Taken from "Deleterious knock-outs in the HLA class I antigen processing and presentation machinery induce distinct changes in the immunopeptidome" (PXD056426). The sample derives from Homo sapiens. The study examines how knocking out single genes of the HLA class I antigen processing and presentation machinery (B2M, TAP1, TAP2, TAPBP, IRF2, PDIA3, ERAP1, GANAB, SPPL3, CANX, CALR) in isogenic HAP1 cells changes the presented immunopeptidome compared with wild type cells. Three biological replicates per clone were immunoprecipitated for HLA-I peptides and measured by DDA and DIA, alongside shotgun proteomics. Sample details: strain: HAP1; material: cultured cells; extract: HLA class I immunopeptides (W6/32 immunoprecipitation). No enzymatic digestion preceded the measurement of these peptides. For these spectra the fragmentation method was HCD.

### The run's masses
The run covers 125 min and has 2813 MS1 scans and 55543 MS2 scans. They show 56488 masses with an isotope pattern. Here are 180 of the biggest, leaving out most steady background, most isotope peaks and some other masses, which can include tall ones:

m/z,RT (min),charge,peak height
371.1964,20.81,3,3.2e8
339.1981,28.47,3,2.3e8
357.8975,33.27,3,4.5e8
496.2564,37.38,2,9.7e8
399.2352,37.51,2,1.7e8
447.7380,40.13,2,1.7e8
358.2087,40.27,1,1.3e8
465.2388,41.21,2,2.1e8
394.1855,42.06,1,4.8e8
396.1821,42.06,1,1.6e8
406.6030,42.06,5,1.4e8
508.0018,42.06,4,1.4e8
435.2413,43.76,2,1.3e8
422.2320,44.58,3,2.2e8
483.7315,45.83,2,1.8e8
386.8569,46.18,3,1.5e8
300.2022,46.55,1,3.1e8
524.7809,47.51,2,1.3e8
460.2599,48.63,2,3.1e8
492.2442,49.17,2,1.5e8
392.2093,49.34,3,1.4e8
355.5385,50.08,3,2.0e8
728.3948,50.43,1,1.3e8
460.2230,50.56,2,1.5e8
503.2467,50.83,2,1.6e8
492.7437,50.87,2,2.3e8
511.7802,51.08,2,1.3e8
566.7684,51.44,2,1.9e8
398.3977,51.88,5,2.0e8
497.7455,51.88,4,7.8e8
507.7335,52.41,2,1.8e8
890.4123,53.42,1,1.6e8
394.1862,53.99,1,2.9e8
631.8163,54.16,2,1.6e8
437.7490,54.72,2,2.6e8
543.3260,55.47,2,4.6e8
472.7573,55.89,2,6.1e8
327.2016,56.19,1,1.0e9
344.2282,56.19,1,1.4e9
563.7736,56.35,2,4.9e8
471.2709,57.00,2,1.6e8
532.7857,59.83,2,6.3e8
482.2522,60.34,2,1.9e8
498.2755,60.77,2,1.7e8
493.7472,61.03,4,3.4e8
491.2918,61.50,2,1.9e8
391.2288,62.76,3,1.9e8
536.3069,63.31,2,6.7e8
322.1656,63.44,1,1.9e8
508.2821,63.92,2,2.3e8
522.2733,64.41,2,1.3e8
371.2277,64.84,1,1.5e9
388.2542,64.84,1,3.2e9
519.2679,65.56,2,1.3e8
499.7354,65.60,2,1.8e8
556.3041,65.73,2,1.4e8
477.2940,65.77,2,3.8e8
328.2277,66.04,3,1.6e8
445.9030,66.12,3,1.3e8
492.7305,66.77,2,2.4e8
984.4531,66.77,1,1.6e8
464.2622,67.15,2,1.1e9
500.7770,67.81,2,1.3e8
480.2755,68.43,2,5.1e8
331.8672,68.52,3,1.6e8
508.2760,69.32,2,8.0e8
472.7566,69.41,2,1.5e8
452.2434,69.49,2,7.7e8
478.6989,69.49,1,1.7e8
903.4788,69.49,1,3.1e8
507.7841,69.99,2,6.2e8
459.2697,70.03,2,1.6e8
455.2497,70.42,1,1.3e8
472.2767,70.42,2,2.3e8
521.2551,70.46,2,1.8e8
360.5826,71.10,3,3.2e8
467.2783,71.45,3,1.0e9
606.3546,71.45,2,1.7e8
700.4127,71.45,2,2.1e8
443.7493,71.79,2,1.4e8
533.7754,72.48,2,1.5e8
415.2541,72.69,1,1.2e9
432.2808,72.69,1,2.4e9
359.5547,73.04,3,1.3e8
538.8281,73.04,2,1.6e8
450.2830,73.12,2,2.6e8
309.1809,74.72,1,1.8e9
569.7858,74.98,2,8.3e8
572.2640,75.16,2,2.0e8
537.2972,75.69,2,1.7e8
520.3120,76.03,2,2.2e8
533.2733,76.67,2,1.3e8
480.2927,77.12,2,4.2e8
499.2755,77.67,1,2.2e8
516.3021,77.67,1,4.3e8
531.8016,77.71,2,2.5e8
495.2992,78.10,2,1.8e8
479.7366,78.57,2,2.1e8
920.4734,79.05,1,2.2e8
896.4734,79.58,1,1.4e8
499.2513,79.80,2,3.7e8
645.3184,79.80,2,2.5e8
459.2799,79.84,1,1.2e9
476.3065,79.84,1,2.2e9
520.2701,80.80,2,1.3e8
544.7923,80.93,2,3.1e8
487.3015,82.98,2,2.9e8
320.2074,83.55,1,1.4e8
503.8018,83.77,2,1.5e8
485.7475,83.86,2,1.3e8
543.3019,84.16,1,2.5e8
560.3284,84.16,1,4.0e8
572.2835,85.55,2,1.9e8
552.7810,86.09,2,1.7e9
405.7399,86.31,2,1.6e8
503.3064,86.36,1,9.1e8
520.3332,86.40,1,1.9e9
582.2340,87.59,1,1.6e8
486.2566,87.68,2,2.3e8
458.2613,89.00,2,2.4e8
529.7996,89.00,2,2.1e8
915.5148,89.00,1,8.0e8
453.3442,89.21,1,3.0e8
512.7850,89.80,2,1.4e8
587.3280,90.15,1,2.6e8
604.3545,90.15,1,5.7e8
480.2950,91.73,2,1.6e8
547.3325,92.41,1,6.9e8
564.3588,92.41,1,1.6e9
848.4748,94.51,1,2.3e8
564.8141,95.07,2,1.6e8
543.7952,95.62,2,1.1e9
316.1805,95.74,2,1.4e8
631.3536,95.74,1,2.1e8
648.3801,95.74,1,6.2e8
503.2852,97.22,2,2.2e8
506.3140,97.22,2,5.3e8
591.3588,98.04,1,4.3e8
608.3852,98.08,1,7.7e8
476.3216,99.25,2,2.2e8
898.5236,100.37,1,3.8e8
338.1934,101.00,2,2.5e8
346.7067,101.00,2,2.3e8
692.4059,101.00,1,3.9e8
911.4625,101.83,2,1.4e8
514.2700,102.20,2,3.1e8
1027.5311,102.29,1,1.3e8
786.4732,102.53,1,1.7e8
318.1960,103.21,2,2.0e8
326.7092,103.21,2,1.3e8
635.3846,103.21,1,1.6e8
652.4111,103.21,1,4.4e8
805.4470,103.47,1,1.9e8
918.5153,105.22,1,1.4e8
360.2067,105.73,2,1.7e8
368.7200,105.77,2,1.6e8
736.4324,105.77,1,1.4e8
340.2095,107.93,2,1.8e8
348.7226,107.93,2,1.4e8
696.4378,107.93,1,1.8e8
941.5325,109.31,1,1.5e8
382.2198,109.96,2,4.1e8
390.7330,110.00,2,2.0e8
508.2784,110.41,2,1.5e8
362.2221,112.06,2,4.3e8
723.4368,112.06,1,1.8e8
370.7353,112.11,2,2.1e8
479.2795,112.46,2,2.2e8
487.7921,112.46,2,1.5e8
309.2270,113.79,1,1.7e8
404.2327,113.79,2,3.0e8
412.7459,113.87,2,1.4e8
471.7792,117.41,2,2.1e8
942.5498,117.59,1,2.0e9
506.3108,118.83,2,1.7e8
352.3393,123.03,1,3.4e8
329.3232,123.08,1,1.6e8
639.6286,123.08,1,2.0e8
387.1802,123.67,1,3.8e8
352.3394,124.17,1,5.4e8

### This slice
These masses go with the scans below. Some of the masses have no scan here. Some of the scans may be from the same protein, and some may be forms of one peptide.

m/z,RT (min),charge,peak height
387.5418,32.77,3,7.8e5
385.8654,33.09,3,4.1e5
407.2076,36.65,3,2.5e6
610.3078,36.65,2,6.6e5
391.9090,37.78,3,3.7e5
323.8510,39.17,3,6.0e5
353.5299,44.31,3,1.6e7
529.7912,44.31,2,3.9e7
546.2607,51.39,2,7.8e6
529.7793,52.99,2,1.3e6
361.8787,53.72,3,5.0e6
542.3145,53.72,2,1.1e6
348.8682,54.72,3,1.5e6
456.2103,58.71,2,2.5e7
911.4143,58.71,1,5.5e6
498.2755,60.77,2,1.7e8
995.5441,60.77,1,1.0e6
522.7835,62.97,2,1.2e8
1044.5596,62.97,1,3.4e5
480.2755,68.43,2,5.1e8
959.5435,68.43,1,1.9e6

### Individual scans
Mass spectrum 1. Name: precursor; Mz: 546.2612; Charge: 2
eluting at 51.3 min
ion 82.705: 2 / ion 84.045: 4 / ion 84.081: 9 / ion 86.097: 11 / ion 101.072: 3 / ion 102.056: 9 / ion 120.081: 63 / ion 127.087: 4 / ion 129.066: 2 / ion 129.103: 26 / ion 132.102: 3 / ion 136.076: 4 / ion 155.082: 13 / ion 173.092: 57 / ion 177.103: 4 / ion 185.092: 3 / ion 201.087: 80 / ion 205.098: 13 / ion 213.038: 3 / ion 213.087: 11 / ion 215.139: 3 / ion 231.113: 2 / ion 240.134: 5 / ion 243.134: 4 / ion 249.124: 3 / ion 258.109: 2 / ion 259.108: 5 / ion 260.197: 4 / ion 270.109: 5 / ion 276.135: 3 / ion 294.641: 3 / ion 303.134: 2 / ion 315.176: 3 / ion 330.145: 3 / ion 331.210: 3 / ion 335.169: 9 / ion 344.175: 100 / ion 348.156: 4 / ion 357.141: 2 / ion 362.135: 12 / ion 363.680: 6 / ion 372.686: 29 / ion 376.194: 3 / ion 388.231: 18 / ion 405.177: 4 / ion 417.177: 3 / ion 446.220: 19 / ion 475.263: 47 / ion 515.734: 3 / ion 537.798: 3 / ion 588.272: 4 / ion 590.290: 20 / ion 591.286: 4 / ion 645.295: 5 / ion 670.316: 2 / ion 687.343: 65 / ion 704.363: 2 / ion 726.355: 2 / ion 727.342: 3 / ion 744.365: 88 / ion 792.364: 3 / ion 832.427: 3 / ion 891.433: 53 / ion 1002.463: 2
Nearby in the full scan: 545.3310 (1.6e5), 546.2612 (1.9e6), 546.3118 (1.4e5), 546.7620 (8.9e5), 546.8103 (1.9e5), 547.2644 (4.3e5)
Proposed peptide: AEFGPDSGGRV (very high, 99%)
Annotation: 84.045 (imm E-H2O), 102.056 (imm E), 120.081 (imm F), 127.087 (internal GP-CO), 155.082 (internal GP), 173.092 (a2), 177.103 (internal FG-CO), 185.092 (internal PD-CO), 201.087 (b2), 205.098 (internal FG), 213.087 (internal PD), 270.109 (internal GPD), 330.145 (b3-H2O), 331.210 (y3), 335.169 (y7-H2O 2+), 344.175 (y7 2+), 348.156 (b3), 357.141 (internal GPDS), 363.680 (y8-H2O 2+), 372.686 (y8 2+), 388.231 (y4), 405.177 (b4), 417.177 (internal FGPD), 446.220 (y9 2+), 475.263 (y5), 590.290 (y6), 670.316 (y7-NH3), 687.343 (y7), 726.355 (y8-H2O), 727.342 (y8-NH3), 744.365 (y8), 891.433 (y9), 1002.463 (y10-H2O)

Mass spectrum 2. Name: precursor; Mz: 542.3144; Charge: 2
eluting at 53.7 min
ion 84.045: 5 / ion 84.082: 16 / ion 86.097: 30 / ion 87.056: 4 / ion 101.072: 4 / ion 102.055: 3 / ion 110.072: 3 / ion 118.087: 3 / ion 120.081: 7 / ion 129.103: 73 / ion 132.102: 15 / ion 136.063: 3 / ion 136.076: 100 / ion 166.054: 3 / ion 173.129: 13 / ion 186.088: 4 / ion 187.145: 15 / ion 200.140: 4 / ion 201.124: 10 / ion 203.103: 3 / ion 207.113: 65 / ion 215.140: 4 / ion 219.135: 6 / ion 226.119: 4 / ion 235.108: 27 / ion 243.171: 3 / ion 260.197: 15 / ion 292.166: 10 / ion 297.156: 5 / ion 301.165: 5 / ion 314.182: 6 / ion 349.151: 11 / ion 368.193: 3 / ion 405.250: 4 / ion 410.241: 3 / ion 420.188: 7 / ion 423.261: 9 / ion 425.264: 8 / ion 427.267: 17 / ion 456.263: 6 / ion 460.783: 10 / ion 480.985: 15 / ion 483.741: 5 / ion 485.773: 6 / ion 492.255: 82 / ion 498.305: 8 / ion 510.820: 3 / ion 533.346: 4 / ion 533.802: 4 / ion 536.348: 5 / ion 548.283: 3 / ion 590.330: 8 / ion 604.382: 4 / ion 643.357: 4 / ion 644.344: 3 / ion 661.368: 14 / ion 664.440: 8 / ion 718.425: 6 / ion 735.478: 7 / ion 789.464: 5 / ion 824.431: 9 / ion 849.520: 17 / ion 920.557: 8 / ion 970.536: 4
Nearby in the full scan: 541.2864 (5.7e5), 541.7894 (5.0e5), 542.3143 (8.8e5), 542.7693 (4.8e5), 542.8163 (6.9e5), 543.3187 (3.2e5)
Proposed peptide: YANAKIYKL (very high, 99%)
Annotation: 84.082 (imm K-NH3), 86.097 (imm L/I), 87.056 (imm N), 132.102 (y1), 136.076 (imm Y), 186.088 (internal AN), 200.140 (internal AK), 207.113 (a2), 235.108 (b2), 243.171 (y2-NH3), 260.197 (y2), 292.166 (internal YK), 314.182 (internal NAK), 349.151 (b3), 405.250 (y3-H2O), 420.188 (b4), 423.261 (y3), 425.264 (y7 2+), 427.267 (internal NAKI), 460.783 (y8 2+), 533.346 (internal KIYK), 533.802 (precursor-NH3 2+), 536.348 (y4), 548.283 (b5), 643.357 (b6-H2O), 644.344 (b6-NH3), 661.368 (b6), 664.440 (y5), 735.478 (y6), 824.431 (b7), 849.520 (y7), 920.557 (y8)

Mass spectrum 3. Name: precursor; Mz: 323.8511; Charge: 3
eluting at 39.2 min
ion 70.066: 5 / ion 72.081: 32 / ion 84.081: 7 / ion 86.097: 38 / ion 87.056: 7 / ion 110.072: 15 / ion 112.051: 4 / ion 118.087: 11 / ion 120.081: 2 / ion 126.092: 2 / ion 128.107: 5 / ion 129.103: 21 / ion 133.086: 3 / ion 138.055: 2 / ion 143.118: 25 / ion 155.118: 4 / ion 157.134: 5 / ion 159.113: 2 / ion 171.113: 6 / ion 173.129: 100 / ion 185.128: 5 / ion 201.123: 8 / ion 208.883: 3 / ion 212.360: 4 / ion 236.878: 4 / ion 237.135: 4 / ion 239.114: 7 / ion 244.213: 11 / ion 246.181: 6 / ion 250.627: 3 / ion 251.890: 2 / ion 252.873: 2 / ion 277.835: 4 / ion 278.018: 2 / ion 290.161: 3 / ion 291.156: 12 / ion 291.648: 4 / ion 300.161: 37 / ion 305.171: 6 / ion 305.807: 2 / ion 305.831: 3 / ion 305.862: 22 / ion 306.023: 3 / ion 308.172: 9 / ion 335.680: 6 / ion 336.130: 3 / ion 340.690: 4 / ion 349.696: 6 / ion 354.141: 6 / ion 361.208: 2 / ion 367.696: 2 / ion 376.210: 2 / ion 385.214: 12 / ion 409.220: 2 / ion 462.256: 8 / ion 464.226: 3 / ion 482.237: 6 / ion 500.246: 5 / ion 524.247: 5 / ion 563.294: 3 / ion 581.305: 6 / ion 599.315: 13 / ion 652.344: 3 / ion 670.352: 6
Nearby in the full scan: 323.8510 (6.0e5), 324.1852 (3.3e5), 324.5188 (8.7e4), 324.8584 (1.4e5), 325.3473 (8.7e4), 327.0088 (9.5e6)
Proposed peptide: SLAVHTDKV (very high, 99%)
Annotation: 72.081 (imm V), 84.081 (imm K-NH3), 86.097 (imm L/I), 110.072 (imm H), 118.087 (y1), 143.118 (internal AV-CO), 157.134 (internal LA-CO), 171.113 (internal AV), 173.129 (a2), 185.128 (internal LA), 201.123 (b2), 237.135 (internal VH), 239.114 (internal HT), 246.181 (y2), 291.156 (y5-H2O 2+), 291.648 (y5-NH3 2+), 300.161 (y5 2+), 305.171 (b6 2+), 308.172 (internal AVH), 336.130 (internal HTD-H2O), 340.690 (y6-H2O 2+), 349.696 (y6 2+), 354.141 (internal HTD), 361.208 (y3), 376.210 (y7-H2O 2+), 385.214 (y7 2+), 409.220 (internal AVHT), 462.256 (y4), 482.237 (internal HTDK), 581.305 (y5-H2O), 599.315 (y5)

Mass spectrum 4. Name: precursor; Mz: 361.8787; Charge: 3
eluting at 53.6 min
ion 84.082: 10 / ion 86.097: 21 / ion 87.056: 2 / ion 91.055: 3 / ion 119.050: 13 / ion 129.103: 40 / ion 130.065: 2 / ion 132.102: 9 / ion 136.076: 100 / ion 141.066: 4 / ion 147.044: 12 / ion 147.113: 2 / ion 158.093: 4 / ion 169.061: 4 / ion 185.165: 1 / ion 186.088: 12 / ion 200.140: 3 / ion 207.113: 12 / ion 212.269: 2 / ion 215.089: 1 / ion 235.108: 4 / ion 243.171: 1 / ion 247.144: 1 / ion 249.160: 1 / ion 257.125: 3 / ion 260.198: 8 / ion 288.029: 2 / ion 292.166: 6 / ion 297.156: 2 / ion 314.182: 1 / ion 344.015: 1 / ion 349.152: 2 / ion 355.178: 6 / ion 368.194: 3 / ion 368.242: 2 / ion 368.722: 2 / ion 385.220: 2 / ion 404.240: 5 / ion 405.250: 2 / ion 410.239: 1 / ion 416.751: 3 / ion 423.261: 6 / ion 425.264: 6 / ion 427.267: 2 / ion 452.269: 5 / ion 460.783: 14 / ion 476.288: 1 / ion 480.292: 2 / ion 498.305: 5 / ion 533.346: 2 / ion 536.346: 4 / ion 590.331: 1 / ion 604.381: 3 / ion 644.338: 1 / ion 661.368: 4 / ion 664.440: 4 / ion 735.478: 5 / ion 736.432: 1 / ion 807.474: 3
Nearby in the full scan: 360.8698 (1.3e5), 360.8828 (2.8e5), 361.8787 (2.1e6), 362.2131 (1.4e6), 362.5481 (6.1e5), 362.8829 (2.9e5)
Same neutral mass as scan 2, at another charge and at about the same time. The peaks in common include scan 2's y1, y2, y3, y4, y5, y6, y7 2+ and y8 2+.
Proposed peptide: YANAKIYKL (very high, 99%)
Annotation: 84.082 (imm K-NH3), 86.097 (imm L/I), 87.056 (imm N), 132.102 (y1), 136.076 (imm Y), 158.093 (internal AN-CO), 186.088 (internal AN), 200.140 (internal AK), 207.113 (a2), 235.108 (b2), 243.171 (y2-NH3), 257.125 (internal ANA), 260.198 (y2), 292.166 (internal YK), 314.182 (internal NAK), 349.152 (b3), 368.242 (y6 2+), 385.220 (internal ANAK), 405.250 (y3-H2O), 416.751 (y7-NH3 2+), 423.261 (y3), 425.264 (y7 2+), 427.267 (internal NAKI), 452.269 (y8-NH3 2+), 460.783 (y8 2+), 476.288 (internal AKIY), 533.346 (internal KIYK), 536.346 (y4), 644.338 (b6-NH3), 661.368 (b6), 664.440 (y5), 735.478 (y6)

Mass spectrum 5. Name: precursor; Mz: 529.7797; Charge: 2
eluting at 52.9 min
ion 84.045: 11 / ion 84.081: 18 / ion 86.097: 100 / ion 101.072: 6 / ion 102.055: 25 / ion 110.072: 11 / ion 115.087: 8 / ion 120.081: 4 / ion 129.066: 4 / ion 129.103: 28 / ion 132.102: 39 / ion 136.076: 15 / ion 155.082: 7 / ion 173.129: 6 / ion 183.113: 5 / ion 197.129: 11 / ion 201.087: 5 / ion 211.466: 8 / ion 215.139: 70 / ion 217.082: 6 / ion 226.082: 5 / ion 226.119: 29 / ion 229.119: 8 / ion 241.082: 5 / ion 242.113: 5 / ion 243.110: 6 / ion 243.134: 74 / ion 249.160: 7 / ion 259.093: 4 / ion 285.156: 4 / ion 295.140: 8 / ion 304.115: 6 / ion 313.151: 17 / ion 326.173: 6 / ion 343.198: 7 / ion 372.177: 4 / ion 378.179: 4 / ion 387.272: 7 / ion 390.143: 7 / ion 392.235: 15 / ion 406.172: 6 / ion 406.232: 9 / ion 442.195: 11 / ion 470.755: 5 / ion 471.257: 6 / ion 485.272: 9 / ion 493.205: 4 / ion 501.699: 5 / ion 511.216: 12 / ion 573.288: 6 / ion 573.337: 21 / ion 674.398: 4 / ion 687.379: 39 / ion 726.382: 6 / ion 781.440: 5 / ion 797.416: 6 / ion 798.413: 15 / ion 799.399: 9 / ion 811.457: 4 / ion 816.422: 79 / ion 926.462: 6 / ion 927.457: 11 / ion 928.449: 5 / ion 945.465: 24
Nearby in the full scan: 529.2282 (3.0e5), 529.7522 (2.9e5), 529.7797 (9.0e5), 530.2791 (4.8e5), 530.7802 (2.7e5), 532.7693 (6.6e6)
Proposed peptide: LEENGERVL (very high, 99%)
Annotation: 84.045 (imm E-H2O), 86.097 (imm L/I), 102.055 (imm E), 132.102 (y1), 215.139 (a2), 241.082 (internal EE-H2O), 243.134 (b2), 259.093 (internal EE), 372.177 (b3), 387.272 (y3), 573.337 (y5), 687.379 (y6), 798.413 (y7-H2O), 799.399 (y7-NH3), 816.422 (y7), 927.457 (b8), 945.465 (y8)

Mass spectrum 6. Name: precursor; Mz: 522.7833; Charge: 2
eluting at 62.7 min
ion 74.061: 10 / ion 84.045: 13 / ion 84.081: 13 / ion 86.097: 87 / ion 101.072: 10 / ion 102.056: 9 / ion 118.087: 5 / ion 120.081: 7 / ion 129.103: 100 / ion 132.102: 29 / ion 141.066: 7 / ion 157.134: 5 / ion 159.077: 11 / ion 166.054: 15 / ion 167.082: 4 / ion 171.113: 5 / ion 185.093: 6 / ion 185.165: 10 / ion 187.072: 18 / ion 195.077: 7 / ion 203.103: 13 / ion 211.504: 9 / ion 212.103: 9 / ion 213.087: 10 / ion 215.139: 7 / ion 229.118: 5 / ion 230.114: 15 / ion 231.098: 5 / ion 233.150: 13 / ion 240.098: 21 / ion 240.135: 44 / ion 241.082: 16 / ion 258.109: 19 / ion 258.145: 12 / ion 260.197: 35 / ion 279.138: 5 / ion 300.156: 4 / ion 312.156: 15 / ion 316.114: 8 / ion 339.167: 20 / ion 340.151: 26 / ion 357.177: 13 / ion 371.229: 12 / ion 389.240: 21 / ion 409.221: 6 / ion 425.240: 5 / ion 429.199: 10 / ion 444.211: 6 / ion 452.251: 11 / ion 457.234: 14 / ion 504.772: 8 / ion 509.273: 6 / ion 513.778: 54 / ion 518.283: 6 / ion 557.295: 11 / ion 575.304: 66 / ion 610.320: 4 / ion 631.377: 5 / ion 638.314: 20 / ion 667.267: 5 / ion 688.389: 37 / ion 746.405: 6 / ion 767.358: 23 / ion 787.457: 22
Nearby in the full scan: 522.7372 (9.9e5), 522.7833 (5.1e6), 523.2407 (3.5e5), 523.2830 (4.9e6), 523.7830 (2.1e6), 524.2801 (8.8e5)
Proposed peptide: QEVLGEEKL (very high, 99%)
Annotation: 84.045 (imm E-H2O), 84.081 (imm K-NH3), 86.097 (imm L/I), 101.072 (a1), 102.056 (imm E), 132.102 (y1), 159.077 (internal GE-CO), 171.113 (internal LG), 187.072 (internal GE), 229.118 (internal EV), 230.114 (a2), 240.098 (b2-H2O), 240.135 (internal EK-H2O), 241.082 (b2-NH3), 258.109 (b2), 258.145 (internal EK), 260.197 (y2), 300.156 (internal LGE), 316.114 (internal GEE), 339.167 (b3-H2O), 340.151 (b3-NH3), 357.177 (b3), 371.229 (y3-H2O), 389.240 (y3), 429.199 (internal LGEE), 444.211 (internal GEEK), 452.251 (b4-H2O), 457.234 (b8 2+), 509.273 (b5-H2O), 513.778 (precursor-H2O 2+), 518.283 (y4), 557.295 (y5-H2O), 575.304 (y5), 638.314 (b6-H2O), 688.389 (y6), 767.358 (b7-H2O), 787.457 (y7)

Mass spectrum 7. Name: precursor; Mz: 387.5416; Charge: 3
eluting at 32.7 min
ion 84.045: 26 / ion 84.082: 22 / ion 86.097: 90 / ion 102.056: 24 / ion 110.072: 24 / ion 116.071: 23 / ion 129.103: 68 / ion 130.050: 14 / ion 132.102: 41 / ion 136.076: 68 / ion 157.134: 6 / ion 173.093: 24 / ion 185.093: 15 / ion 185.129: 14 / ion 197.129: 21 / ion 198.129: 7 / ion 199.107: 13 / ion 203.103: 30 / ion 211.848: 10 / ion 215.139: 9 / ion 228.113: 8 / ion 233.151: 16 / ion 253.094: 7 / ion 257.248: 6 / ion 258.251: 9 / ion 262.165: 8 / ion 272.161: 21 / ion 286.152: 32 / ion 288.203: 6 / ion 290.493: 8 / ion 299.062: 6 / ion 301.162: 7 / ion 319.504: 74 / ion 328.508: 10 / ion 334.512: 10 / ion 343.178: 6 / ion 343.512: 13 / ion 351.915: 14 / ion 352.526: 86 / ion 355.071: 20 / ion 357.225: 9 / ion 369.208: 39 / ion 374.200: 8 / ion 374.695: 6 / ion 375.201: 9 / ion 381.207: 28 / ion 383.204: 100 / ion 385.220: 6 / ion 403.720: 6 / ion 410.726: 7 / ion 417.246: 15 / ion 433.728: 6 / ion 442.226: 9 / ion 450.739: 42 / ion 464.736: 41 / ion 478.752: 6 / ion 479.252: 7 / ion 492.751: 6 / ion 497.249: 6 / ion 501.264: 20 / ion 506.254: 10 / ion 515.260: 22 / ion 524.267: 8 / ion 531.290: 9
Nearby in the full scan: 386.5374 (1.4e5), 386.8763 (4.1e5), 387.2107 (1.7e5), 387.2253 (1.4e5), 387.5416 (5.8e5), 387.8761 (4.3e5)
Proposed peptide: REVKDHYTL (very high, 99%)
Annotation: 84.045 (imm E-H2O), 84.082 (imm K-NH3), 86.097 (imm L/I), 102.056 (imm E), 110.072 (imm H), 132.102 (y1), 136.076 (imm Y), 215.139 (y2-H2O), 233.151 (y2), 286.152 (b2), 357.225 (a3), 374.200 (b6-H2O 2+), 374.695 (b6-NH3 2+), 383.204 (b6 2+), 385.220 (b3), 464.736 (b7 2+), 506.254 (b8-H2O 2+), 515.260 (b8 2+)

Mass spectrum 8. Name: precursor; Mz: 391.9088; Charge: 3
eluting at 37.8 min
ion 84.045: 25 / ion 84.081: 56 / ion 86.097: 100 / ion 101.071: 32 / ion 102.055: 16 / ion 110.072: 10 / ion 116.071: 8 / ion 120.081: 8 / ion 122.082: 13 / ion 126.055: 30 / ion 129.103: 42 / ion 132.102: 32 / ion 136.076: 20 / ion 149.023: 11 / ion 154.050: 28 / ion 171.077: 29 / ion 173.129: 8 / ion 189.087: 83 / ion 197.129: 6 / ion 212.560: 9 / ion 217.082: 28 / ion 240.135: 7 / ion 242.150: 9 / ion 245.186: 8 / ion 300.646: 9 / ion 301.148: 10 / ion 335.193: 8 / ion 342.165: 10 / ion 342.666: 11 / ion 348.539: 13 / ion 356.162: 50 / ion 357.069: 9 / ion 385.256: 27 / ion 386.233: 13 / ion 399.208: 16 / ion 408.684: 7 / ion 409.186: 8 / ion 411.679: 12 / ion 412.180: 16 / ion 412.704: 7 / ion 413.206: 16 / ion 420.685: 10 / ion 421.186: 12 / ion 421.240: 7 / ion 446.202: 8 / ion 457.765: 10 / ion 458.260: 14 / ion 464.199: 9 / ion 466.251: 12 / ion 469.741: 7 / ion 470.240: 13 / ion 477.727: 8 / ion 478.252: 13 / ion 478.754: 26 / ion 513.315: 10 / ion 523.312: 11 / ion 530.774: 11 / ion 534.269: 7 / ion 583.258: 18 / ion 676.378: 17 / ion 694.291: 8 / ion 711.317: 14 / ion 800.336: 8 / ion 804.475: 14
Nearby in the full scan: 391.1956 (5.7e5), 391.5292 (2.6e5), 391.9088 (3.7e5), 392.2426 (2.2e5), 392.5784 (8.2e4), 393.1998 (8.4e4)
Proposed peptide: KLQKYQPRI (very high, 99%)
Annotation: 84.045 (imm Q-NH3), 84.081 (imm K-NH3), 86.097 (imm L/I), 101.071 (imm Q), 132.102 (y1), 136.076 (imm Y), 385.256 (y3), 386.233 (precursor-NH3 3+), 458.260 (y7-NH3 2+), 513.315 (y4), 523.312 (y8 2+), 676.378 (y5), 804.475 (y6)

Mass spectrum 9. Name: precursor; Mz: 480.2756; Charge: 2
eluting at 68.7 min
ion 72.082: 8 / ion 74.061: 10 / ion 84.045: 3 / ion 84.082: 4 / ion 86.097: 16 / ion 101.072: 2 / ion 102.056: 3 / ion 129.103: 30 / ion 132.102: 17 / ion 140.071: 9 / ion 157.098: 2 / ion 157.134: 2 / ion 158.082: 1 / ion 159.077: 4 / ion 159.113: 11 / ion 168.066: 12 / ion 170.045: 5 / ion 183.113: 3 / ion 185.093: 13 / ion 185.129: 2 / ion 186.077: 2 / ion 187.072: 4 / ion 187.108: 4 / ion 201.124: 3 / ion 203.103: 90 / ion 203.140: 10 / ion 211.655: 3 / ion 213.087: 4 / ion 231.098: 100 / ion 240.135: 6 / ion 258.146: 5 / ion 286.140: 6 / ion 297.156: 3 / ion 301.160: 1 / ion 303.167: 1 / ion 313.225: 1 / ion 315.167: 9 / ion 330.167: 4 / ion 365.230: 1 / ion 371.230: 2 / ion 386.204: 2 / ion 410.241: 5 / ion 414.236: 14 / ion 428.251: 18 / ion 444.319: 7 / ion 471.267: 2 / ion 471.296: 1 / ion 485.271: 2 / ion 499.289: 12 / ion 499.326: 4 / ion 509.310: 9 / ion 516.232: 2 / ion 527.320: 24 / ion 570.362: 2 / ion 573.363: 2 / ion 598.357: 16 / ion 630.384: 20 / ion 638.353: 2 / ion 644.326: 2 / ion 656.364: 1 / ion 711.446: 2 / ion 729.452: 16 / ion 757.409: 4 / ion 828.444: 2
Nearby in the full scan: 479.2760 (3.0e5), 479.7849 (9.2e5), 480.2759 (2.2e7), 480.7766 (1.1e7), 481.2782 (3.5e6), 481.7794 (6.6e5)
Proposed peptide: TEVGEKIAL (very high, 99%)
Annotation: 72.082 (imm V), 74.061 (a1), 84.045 (imm E-H2O), 84.082 (imm K-NH3), 86.097 (imm L/I), 102.056 (imm E), 129.103 (internal VG-CO), 132.102 (y1), 157.098 (internal VG), 159.077 (internal GE-CO), 185.129 (y2-H2O), 187.072 (internal GE), 203.103 (a2), 203.140 (y2), 213.087 (b2-H2O), 231.098 (b2), 240.135 (internal EK-H2O), 258.146 (internal EK), 286.140 (internal EVG), 297.156 (internal GEK-H2O), 313.225 (internal KIA), 315.167 (internal GEK), 330.167 (b3), 365.230 (y7 2+), 371.230 (internal EKI), 414.236 (internal VGEK), 428.251 (internal GEKI), 444.319 (y4), 471.267 (precursor-H2O 2+), 516.232 (b5), 573.363 (y5), 630.384 (y6), 644.326 (b6), 711.446 (y7-H2O), 729.452 (y7), 757.409 (b7), 828.444 (b8)

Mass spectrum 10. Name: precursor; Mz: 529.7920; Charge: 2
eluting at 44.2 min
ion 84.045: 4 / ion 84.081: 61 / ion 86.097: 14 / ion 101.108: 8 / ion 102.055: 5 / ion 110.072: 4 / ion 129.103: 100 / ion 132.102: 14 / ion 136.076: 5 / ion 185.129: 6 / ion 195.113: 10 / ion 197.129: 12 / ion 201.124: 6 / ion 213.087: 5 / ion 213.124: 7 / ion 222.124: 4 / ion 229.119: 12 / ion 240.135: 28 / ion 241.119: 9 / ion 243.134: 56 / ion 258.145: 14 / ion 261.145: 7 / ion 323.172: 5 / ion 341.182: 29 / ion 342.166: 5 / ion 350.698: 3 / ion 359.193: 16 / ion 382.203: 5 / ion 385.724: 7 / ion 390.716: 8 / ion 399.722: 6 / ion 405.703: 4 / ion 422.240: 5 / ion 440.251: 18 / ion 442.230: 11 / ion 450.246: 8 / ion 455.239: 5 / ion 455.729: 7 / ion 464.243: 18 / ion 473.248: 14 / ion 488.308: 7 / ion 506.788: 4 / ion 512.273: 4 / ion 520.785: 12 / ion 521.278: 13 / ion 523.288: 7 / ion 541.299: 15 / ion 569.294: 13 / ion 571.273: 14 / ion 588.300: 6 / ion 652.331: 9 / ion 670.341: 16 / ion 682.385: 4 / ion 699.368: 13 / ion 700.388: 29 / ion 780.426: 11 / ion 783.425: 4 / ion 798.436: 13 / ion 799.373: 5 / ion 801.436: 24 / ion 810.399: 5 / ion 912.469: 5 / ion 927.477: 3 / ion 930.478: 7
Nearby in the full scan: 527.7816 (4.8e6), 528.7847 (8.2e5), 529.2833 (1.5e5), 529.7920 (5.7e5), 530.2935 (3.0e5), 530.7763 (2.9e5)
Proposed peptide: KETPDKVEL (very high, 99%)
Annotation: 84.045 (imm E-H2O), 84.081 (imm K-NH3), 86.097 (imm L/I), 101.108 (a1), 102.055 (imm E), 132.102 (y1), 201.124 (internal VE-CO), 213.087 (internal PD), 229.119 (internal VE), 240.135 (b2-H2O), 241.119 (b2-NH3), 243.134 (y2-H2O), 258.145 (b2), 261.145 (y2), 341.182 (b3-H2O), 342.166 (b3-NH3), 350.698 (y6 2+), 359.193 (b3), 390.716 (b7-H2O 2+), 399.722 (b7 2+), 440.251 (internal PDKV), 442.230 (internal TPDK), 455.239 (b8-H2O 2+), 455.729 (b8-NH3 2+), 464.243 (b8 2+), 488.308 (y4), 520.785 (precursor-H2O 2+), 521.278 (precursor-NH3 2+), 569.294 (internal PDKVE), 571.273 (b5), 699.368 (b6), 700.388 (y6), 780.426 (b7-H2O), 783.425 (y7-H2O), 798.436 (b7), 801.436 (y7), 912.469 (y8-H2O), 927.477 (b8), 930.478 (y8)

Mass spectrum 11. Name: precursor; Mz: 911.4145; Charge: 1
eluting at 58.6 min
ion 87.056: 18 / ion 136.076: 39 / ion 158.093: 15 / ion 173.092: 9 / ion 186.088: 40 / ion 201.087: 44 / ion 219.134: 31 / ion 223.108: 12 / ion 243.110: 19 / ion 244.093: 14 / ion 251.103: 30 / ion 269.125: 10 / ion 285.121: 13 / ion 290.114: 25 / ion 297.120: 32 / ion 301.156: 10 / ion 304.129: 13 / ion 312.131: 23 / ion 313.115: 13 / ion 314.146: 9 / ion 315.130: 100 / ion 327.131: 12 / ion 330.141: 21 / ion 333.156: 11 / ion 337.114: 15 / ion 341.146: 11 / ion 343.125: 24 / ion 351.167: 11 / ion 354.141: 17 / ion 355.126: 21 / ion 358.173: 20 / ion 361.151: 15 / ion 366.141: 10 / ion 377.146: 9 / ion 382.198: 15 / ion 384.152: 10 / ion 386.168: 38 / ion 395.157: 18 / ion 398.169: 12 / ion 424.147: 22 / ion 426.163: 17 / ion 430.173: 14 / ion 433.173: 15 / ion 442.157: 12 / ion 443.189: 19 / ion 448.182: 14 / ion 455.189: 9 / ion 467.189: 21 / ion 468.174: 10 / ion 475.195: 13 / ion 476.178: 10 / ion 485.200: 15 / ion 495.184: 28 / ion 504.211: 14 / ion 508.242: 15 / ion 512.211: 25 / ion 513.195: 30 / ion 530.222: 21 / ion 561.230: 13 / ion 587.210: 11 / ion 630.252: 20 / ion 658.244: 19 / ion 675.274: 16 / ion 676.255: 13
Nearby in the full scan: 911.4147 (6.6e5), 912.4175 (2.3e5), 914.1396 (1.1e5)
Proposed peptide: AENAGSYSL (very high, 99%)
Annotation: 87.056 (imm N), 136.076 (imm Y), 173.092 (a2), 201.087 (b2), 219.134 (y2), 243.110 (internal NAG), 315.130 (b3), 330.141 (internal NAGS), 358.173 (a4), 382.198 (y3), 386.168 (b4), 395.157 (internal GSYS), 426.163 (b5-NH3), 443.189 (b5), 508.242 (y5-H2O), 512.211 (b6-H2O), 513.195 (b6-NH3), 530.222 (b6), 675.274 (b7-H2O), 676.255 (b7-NH3)

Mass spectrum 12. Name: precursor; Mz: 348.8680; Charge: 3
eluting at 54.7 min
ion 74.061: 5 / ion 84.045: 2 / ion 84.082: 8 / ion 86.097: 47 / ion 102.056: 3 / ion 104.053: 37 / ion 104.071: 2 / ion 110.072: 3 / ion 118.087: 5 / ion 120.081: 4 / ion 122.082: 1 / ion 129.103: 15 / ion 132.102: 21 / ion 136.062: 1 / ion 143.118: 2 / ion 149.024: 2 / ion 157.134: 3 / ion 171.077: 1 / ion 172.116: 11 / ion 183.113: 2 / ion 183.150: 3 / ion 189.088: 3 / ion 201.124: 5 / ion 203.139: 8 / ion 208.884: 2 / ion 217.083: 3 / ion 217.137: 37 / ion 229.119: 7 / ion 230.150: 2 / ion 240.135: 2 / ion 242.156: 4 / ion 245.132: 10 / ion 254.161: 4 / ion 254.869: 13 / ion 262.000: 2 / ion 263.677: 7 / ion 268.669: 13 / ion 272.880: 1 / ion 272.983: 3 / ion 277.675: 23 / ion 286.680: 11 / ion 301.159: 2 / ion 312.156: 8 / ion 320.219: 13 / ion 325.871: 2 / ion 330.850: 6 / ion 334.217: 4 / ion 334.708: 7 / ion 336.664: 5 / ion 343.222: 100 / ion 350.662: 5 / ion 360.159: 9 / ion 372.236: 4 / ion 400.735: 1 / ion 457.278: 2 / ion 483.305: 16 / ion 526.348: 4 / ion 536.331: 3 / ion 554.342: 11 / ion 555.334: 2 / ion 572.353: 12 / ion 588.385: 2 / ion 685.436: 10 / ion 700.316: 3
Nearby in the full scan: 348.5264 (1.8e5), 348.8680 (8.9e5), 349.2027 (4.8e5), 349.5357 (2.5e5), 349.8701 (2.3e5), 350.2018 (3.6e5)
Proposed peptide: MIDPRTKAL (very high, 99%)
Annotation: 74.061 (imm T), 84.082 (imm K-NH3), 86.097 (imm L/I), 104.053 (imm M), 132.102 (y1), 201.124 (internal ID-CO), 203.139 (y2), 217.137 (a2), 229.119 (internal ID), 230.150 (internal TK), 245.132 (b2), 254.161 (internal PR), 334.217 (y6-H2O 2+), 334.708 (y6-NH3 2+), 343.222 (y6 2+), 360.159 (b3), 400.735 (y7 2+), 457.278 (y8 2+), 483.305 (internal PRTK), 554.342 (internal PRTKA), 588.385 (y5), 685.436 (y6)

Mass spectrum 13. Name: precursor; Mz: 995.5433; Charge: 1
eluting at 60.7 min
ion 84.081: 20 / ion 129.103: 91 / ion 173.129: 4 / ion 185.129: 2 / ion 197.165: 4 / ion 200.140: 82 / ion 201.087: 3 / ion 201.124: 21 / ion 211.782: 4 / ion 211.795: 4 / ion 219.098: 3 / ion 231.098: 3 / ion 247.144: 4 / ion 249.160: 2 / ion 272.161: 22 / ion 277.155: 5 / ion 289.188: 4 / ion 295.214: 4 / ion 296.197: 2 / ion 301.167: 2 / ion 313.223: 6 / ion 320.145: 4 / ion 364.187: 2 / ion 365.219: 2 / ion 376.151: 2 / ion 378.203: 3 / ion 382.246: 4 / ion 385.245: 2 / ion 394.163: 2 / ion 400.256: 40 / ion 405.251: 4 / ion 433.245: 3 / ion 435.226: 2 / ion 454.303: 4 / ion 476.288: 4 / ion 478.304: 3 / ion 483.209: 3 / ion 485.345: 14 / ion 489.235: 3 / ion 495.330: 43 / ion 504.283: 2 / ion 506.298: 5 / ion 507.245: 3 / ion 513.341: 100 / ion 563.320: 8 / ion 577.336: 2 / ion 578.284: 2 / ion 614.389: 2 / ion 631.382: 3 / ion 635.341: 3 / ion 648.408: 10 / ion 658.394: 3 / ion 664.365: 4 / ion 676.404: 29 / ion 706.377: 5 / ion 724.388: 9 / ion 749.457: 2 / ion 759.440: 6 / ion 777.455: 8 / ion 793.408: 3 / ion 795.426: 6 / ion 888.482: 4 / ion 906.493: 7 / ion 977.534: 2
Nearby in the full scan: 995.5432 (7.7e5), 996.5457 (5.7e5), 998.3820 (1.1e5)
Proposed peptide: SLAKIYTEA (very high, 99%)
Annotation: 84.081 (imm K-NH3), 173.129 (a2), 185.129 (internal LA), 200.140 (internal AK), 201.087 (y2-H2O), 201.124 (b2), 219.098 (y2), 231.098 (internal TE), 249.160 (internal IY-CO), 272.161 (b3), 277.155 (internal IY), 313.223 (internal LAK), 320.145 (y3), 376.151 (internal YTE-H2O), 378.203 (internal IYT), 382.246 (b4-H2O), 394.163 (internal YTE), 400.256 (b4), 405.251 (internal KIY), 476.288 (internal AKIY), 483.209 (y4), 485.345 (a5), 495.330 (b5-H2O), 506.298 (internal KIYT), 507.245 (internal IYTE), 513.341 (b5), 578.284 (y5-H2O), 648.408 (a6), 658.394 (b6-H2O), 676.404 (b6), 706.377 (y6-H2O), 724.388 (y6), 749.457 (a7), 759.440 (b7-H2O), 777.455 (b7), 795.426 (y7), 888.482 (b8-H2O), 906.493 (b8), 977.534 (precursor-H2O)

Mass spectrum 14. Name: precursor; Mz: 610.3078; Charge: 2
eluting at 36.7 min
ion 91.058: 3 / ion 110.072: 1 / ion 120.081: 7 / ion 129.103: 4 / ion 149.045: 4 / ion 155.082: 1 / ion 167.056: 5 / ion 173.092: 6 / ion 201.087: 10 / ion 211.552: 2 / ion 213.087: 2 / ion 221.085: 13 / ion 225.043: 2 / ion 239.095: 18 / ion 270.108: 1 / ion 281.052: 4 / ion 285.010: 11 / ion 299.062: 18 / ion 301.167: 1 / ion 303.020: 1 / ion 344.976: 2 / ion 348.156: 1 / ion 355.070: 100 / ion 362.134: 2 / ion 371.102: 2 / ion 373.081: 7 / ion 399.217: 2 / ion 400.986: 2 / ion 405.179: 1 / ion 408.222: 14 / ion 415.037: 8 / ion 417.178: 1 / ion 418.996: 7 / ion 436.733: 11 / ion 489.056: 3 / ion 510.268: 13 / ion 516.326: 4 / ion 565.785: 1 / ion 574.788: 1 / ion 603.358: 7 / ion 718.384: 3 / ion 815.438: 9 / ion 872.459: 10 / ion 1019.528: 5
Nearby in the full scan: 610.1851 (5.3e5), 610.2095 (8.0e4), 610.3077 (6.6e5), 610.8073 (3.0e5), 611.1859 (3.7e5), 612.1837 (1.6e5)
Compared with scan 1, this peptide measures about 128.09 Da heavier. Shared peaks include that scan's b2, b3 and b4. Shifted by that mass, divided by the ion's charge: that scan's y4 to 516.326 (y5 here), y5 to 603.358 (y6 here), y6 to 718.384 (y7 here), y7 to 815.438 (y8 here), y7 2+ to 408.222 (y8 2+ here).
Proposed peptide: AEFGPDSGGRVK (very high, 99%)
Annotation: 120.081 (imm F), 129.103 (y1-H2O), 173.092 (a2), 201.087 (b2), 270.108 (internal GPD), 348.156 (b3), 399.217 (y8-H2O 2+), 405.179 (b4), 408.222 (y8 2+), 417.178 (internal FGPD), 436.733 (y9 2+), 510.268 (y10 2+), 516.326 (y5), 565.785 (y11-H2O 2+), 574.788 (y11 2+), 603.358 (y6), 718.384 (y7), 815.438 (y8), 872.459 (y9), 1019.528 (y10)

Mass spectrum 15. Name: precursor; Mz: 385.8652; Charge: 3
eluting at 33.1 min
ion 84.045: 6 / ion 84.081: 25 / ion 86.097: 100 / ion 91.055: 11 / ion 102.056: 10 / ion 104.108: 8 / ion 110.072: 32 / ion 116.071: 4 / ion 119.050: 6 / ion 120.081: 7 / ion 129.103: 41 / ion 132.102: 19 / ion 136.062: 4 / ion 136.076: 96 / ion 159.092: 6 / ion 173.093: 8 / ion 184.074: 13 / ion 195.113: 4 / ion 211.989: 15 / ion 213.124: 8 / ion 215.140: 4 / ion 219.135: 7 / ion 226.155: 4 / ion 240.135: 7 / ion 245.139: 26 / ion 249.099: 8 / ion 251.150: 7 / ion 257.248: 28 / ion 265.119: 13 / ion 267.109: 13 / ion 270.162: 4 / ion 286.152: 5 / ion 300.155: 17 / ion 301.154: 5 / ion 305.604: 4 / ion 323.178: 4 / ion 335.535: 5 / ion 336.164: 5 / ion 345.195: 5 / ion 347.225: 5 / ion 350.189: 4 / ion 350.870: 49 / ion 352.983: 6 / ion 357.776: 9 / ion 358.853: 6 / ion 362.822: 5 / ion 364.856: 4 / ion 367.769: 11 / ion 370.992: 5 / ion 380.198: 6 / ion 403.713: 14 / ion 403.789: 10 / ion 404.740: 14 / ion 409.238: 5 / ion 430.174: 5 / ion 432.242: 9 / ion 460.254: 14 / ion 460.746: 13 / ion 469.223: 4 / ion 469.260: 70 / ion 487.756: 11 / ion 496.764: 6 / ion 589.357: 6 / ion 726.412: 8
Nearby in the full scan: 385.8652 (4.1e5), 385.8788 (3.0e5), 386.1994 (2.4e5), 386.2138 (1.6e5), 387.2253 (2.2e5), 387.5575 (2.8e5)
Proposed peptide: YEHHLKESL (very high, 99%)
Annotation: 84.045 (imm E-H2O), 84.081 (imm K-NH3), 86.097 (imm L/I), 102.056 (imm E), 110.072 (imm H), 132.102 (y1), 136.076 (imm Y), 219.135 (y2), 265.119 (a2), 430.174 (b3), 432.242 (y7 2+), 487.756 (y8-H2O 2+), 496.764 (y8 2+), 589.357 (y5), 726.412 (y6)

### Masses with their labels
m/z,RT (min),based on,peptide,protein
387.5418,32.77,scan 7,REVKDHYTL,FAT1
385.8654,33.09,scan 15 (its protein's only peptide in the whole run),YEHHLKESL,TAF1D (rests on one peptide)
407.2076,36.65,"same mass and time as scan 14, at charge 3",AEFGPDSGGRVK,YEATS4
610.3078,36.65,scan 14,AEFGPDSGGRVK,YEATS4
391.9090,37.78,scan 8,KLQKYQPRI,TDG
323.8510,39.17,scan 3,SLAVHTDKV,PWP1
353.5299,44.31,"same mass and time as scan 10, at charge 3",KETPDKVEL,PWP1
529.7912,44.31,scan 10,KETPDKVEL,PWP1
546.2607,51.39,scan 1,AEFGPDSGGRV,YEATS4
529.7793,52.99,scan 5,LEENGERVL,NUDCD3
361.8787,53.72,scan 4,YANAKIYKL,EIF2S3
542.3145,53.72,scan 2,YANAKIYKL,EIF2S3
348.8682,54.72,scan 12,MIDPRTKAL,WDR75
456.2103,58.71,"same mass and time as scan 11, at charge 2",AENAGSYSL,TDG
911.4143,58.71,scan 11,AENAGSYSL,TDG
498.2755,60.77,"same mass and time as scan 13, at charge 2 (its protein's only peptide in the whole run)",SLAKIYTEA,H1-10 (rests on one peptide)
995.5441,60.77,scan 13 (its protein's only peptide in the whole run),SLAKIYTEA,H1-10 (rests on one peptide)
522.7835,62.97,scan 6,QEVLGEEKL,YARS1
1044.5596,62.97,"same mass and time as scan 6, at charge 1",QEVLGEEKL,YARS1
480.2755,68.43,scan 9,TEVGEKIAL,EIF2S3 (or a close relative)
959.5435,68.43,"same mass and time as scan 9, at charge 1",TEVGEKIAL,EIF2S3 (or a close relative)

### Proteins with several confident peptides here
- Scans 1 and 14: 2 peptides of YEATS domain-containing protein 4 (YEATS4, O95619). These scans cover residues 6-17 of its 227 residues.
- Scans 2, 4 and 9: 2 peptides of Eukaryotic translation initiation factor 2 subunit 3 (EIF2S3, P41091). These scans cover residues 83-91 and 435-443 of its 472 residues. 1 of the peptides could also come from a close relative.
- Scans 3 and 10: 2 peptides of Periodic tryptophan protein 1 homolog (PWP1, Q13610). These scans cover residues 19-27 and 294-302 of its 501 residues.
- Scans 8 and 11: 2 peptides of G/T mismatch-specific thymine DNA glycosylase (TDG, Q13569). These scans cover residues 3-11 and 218-226 of its 410 residues.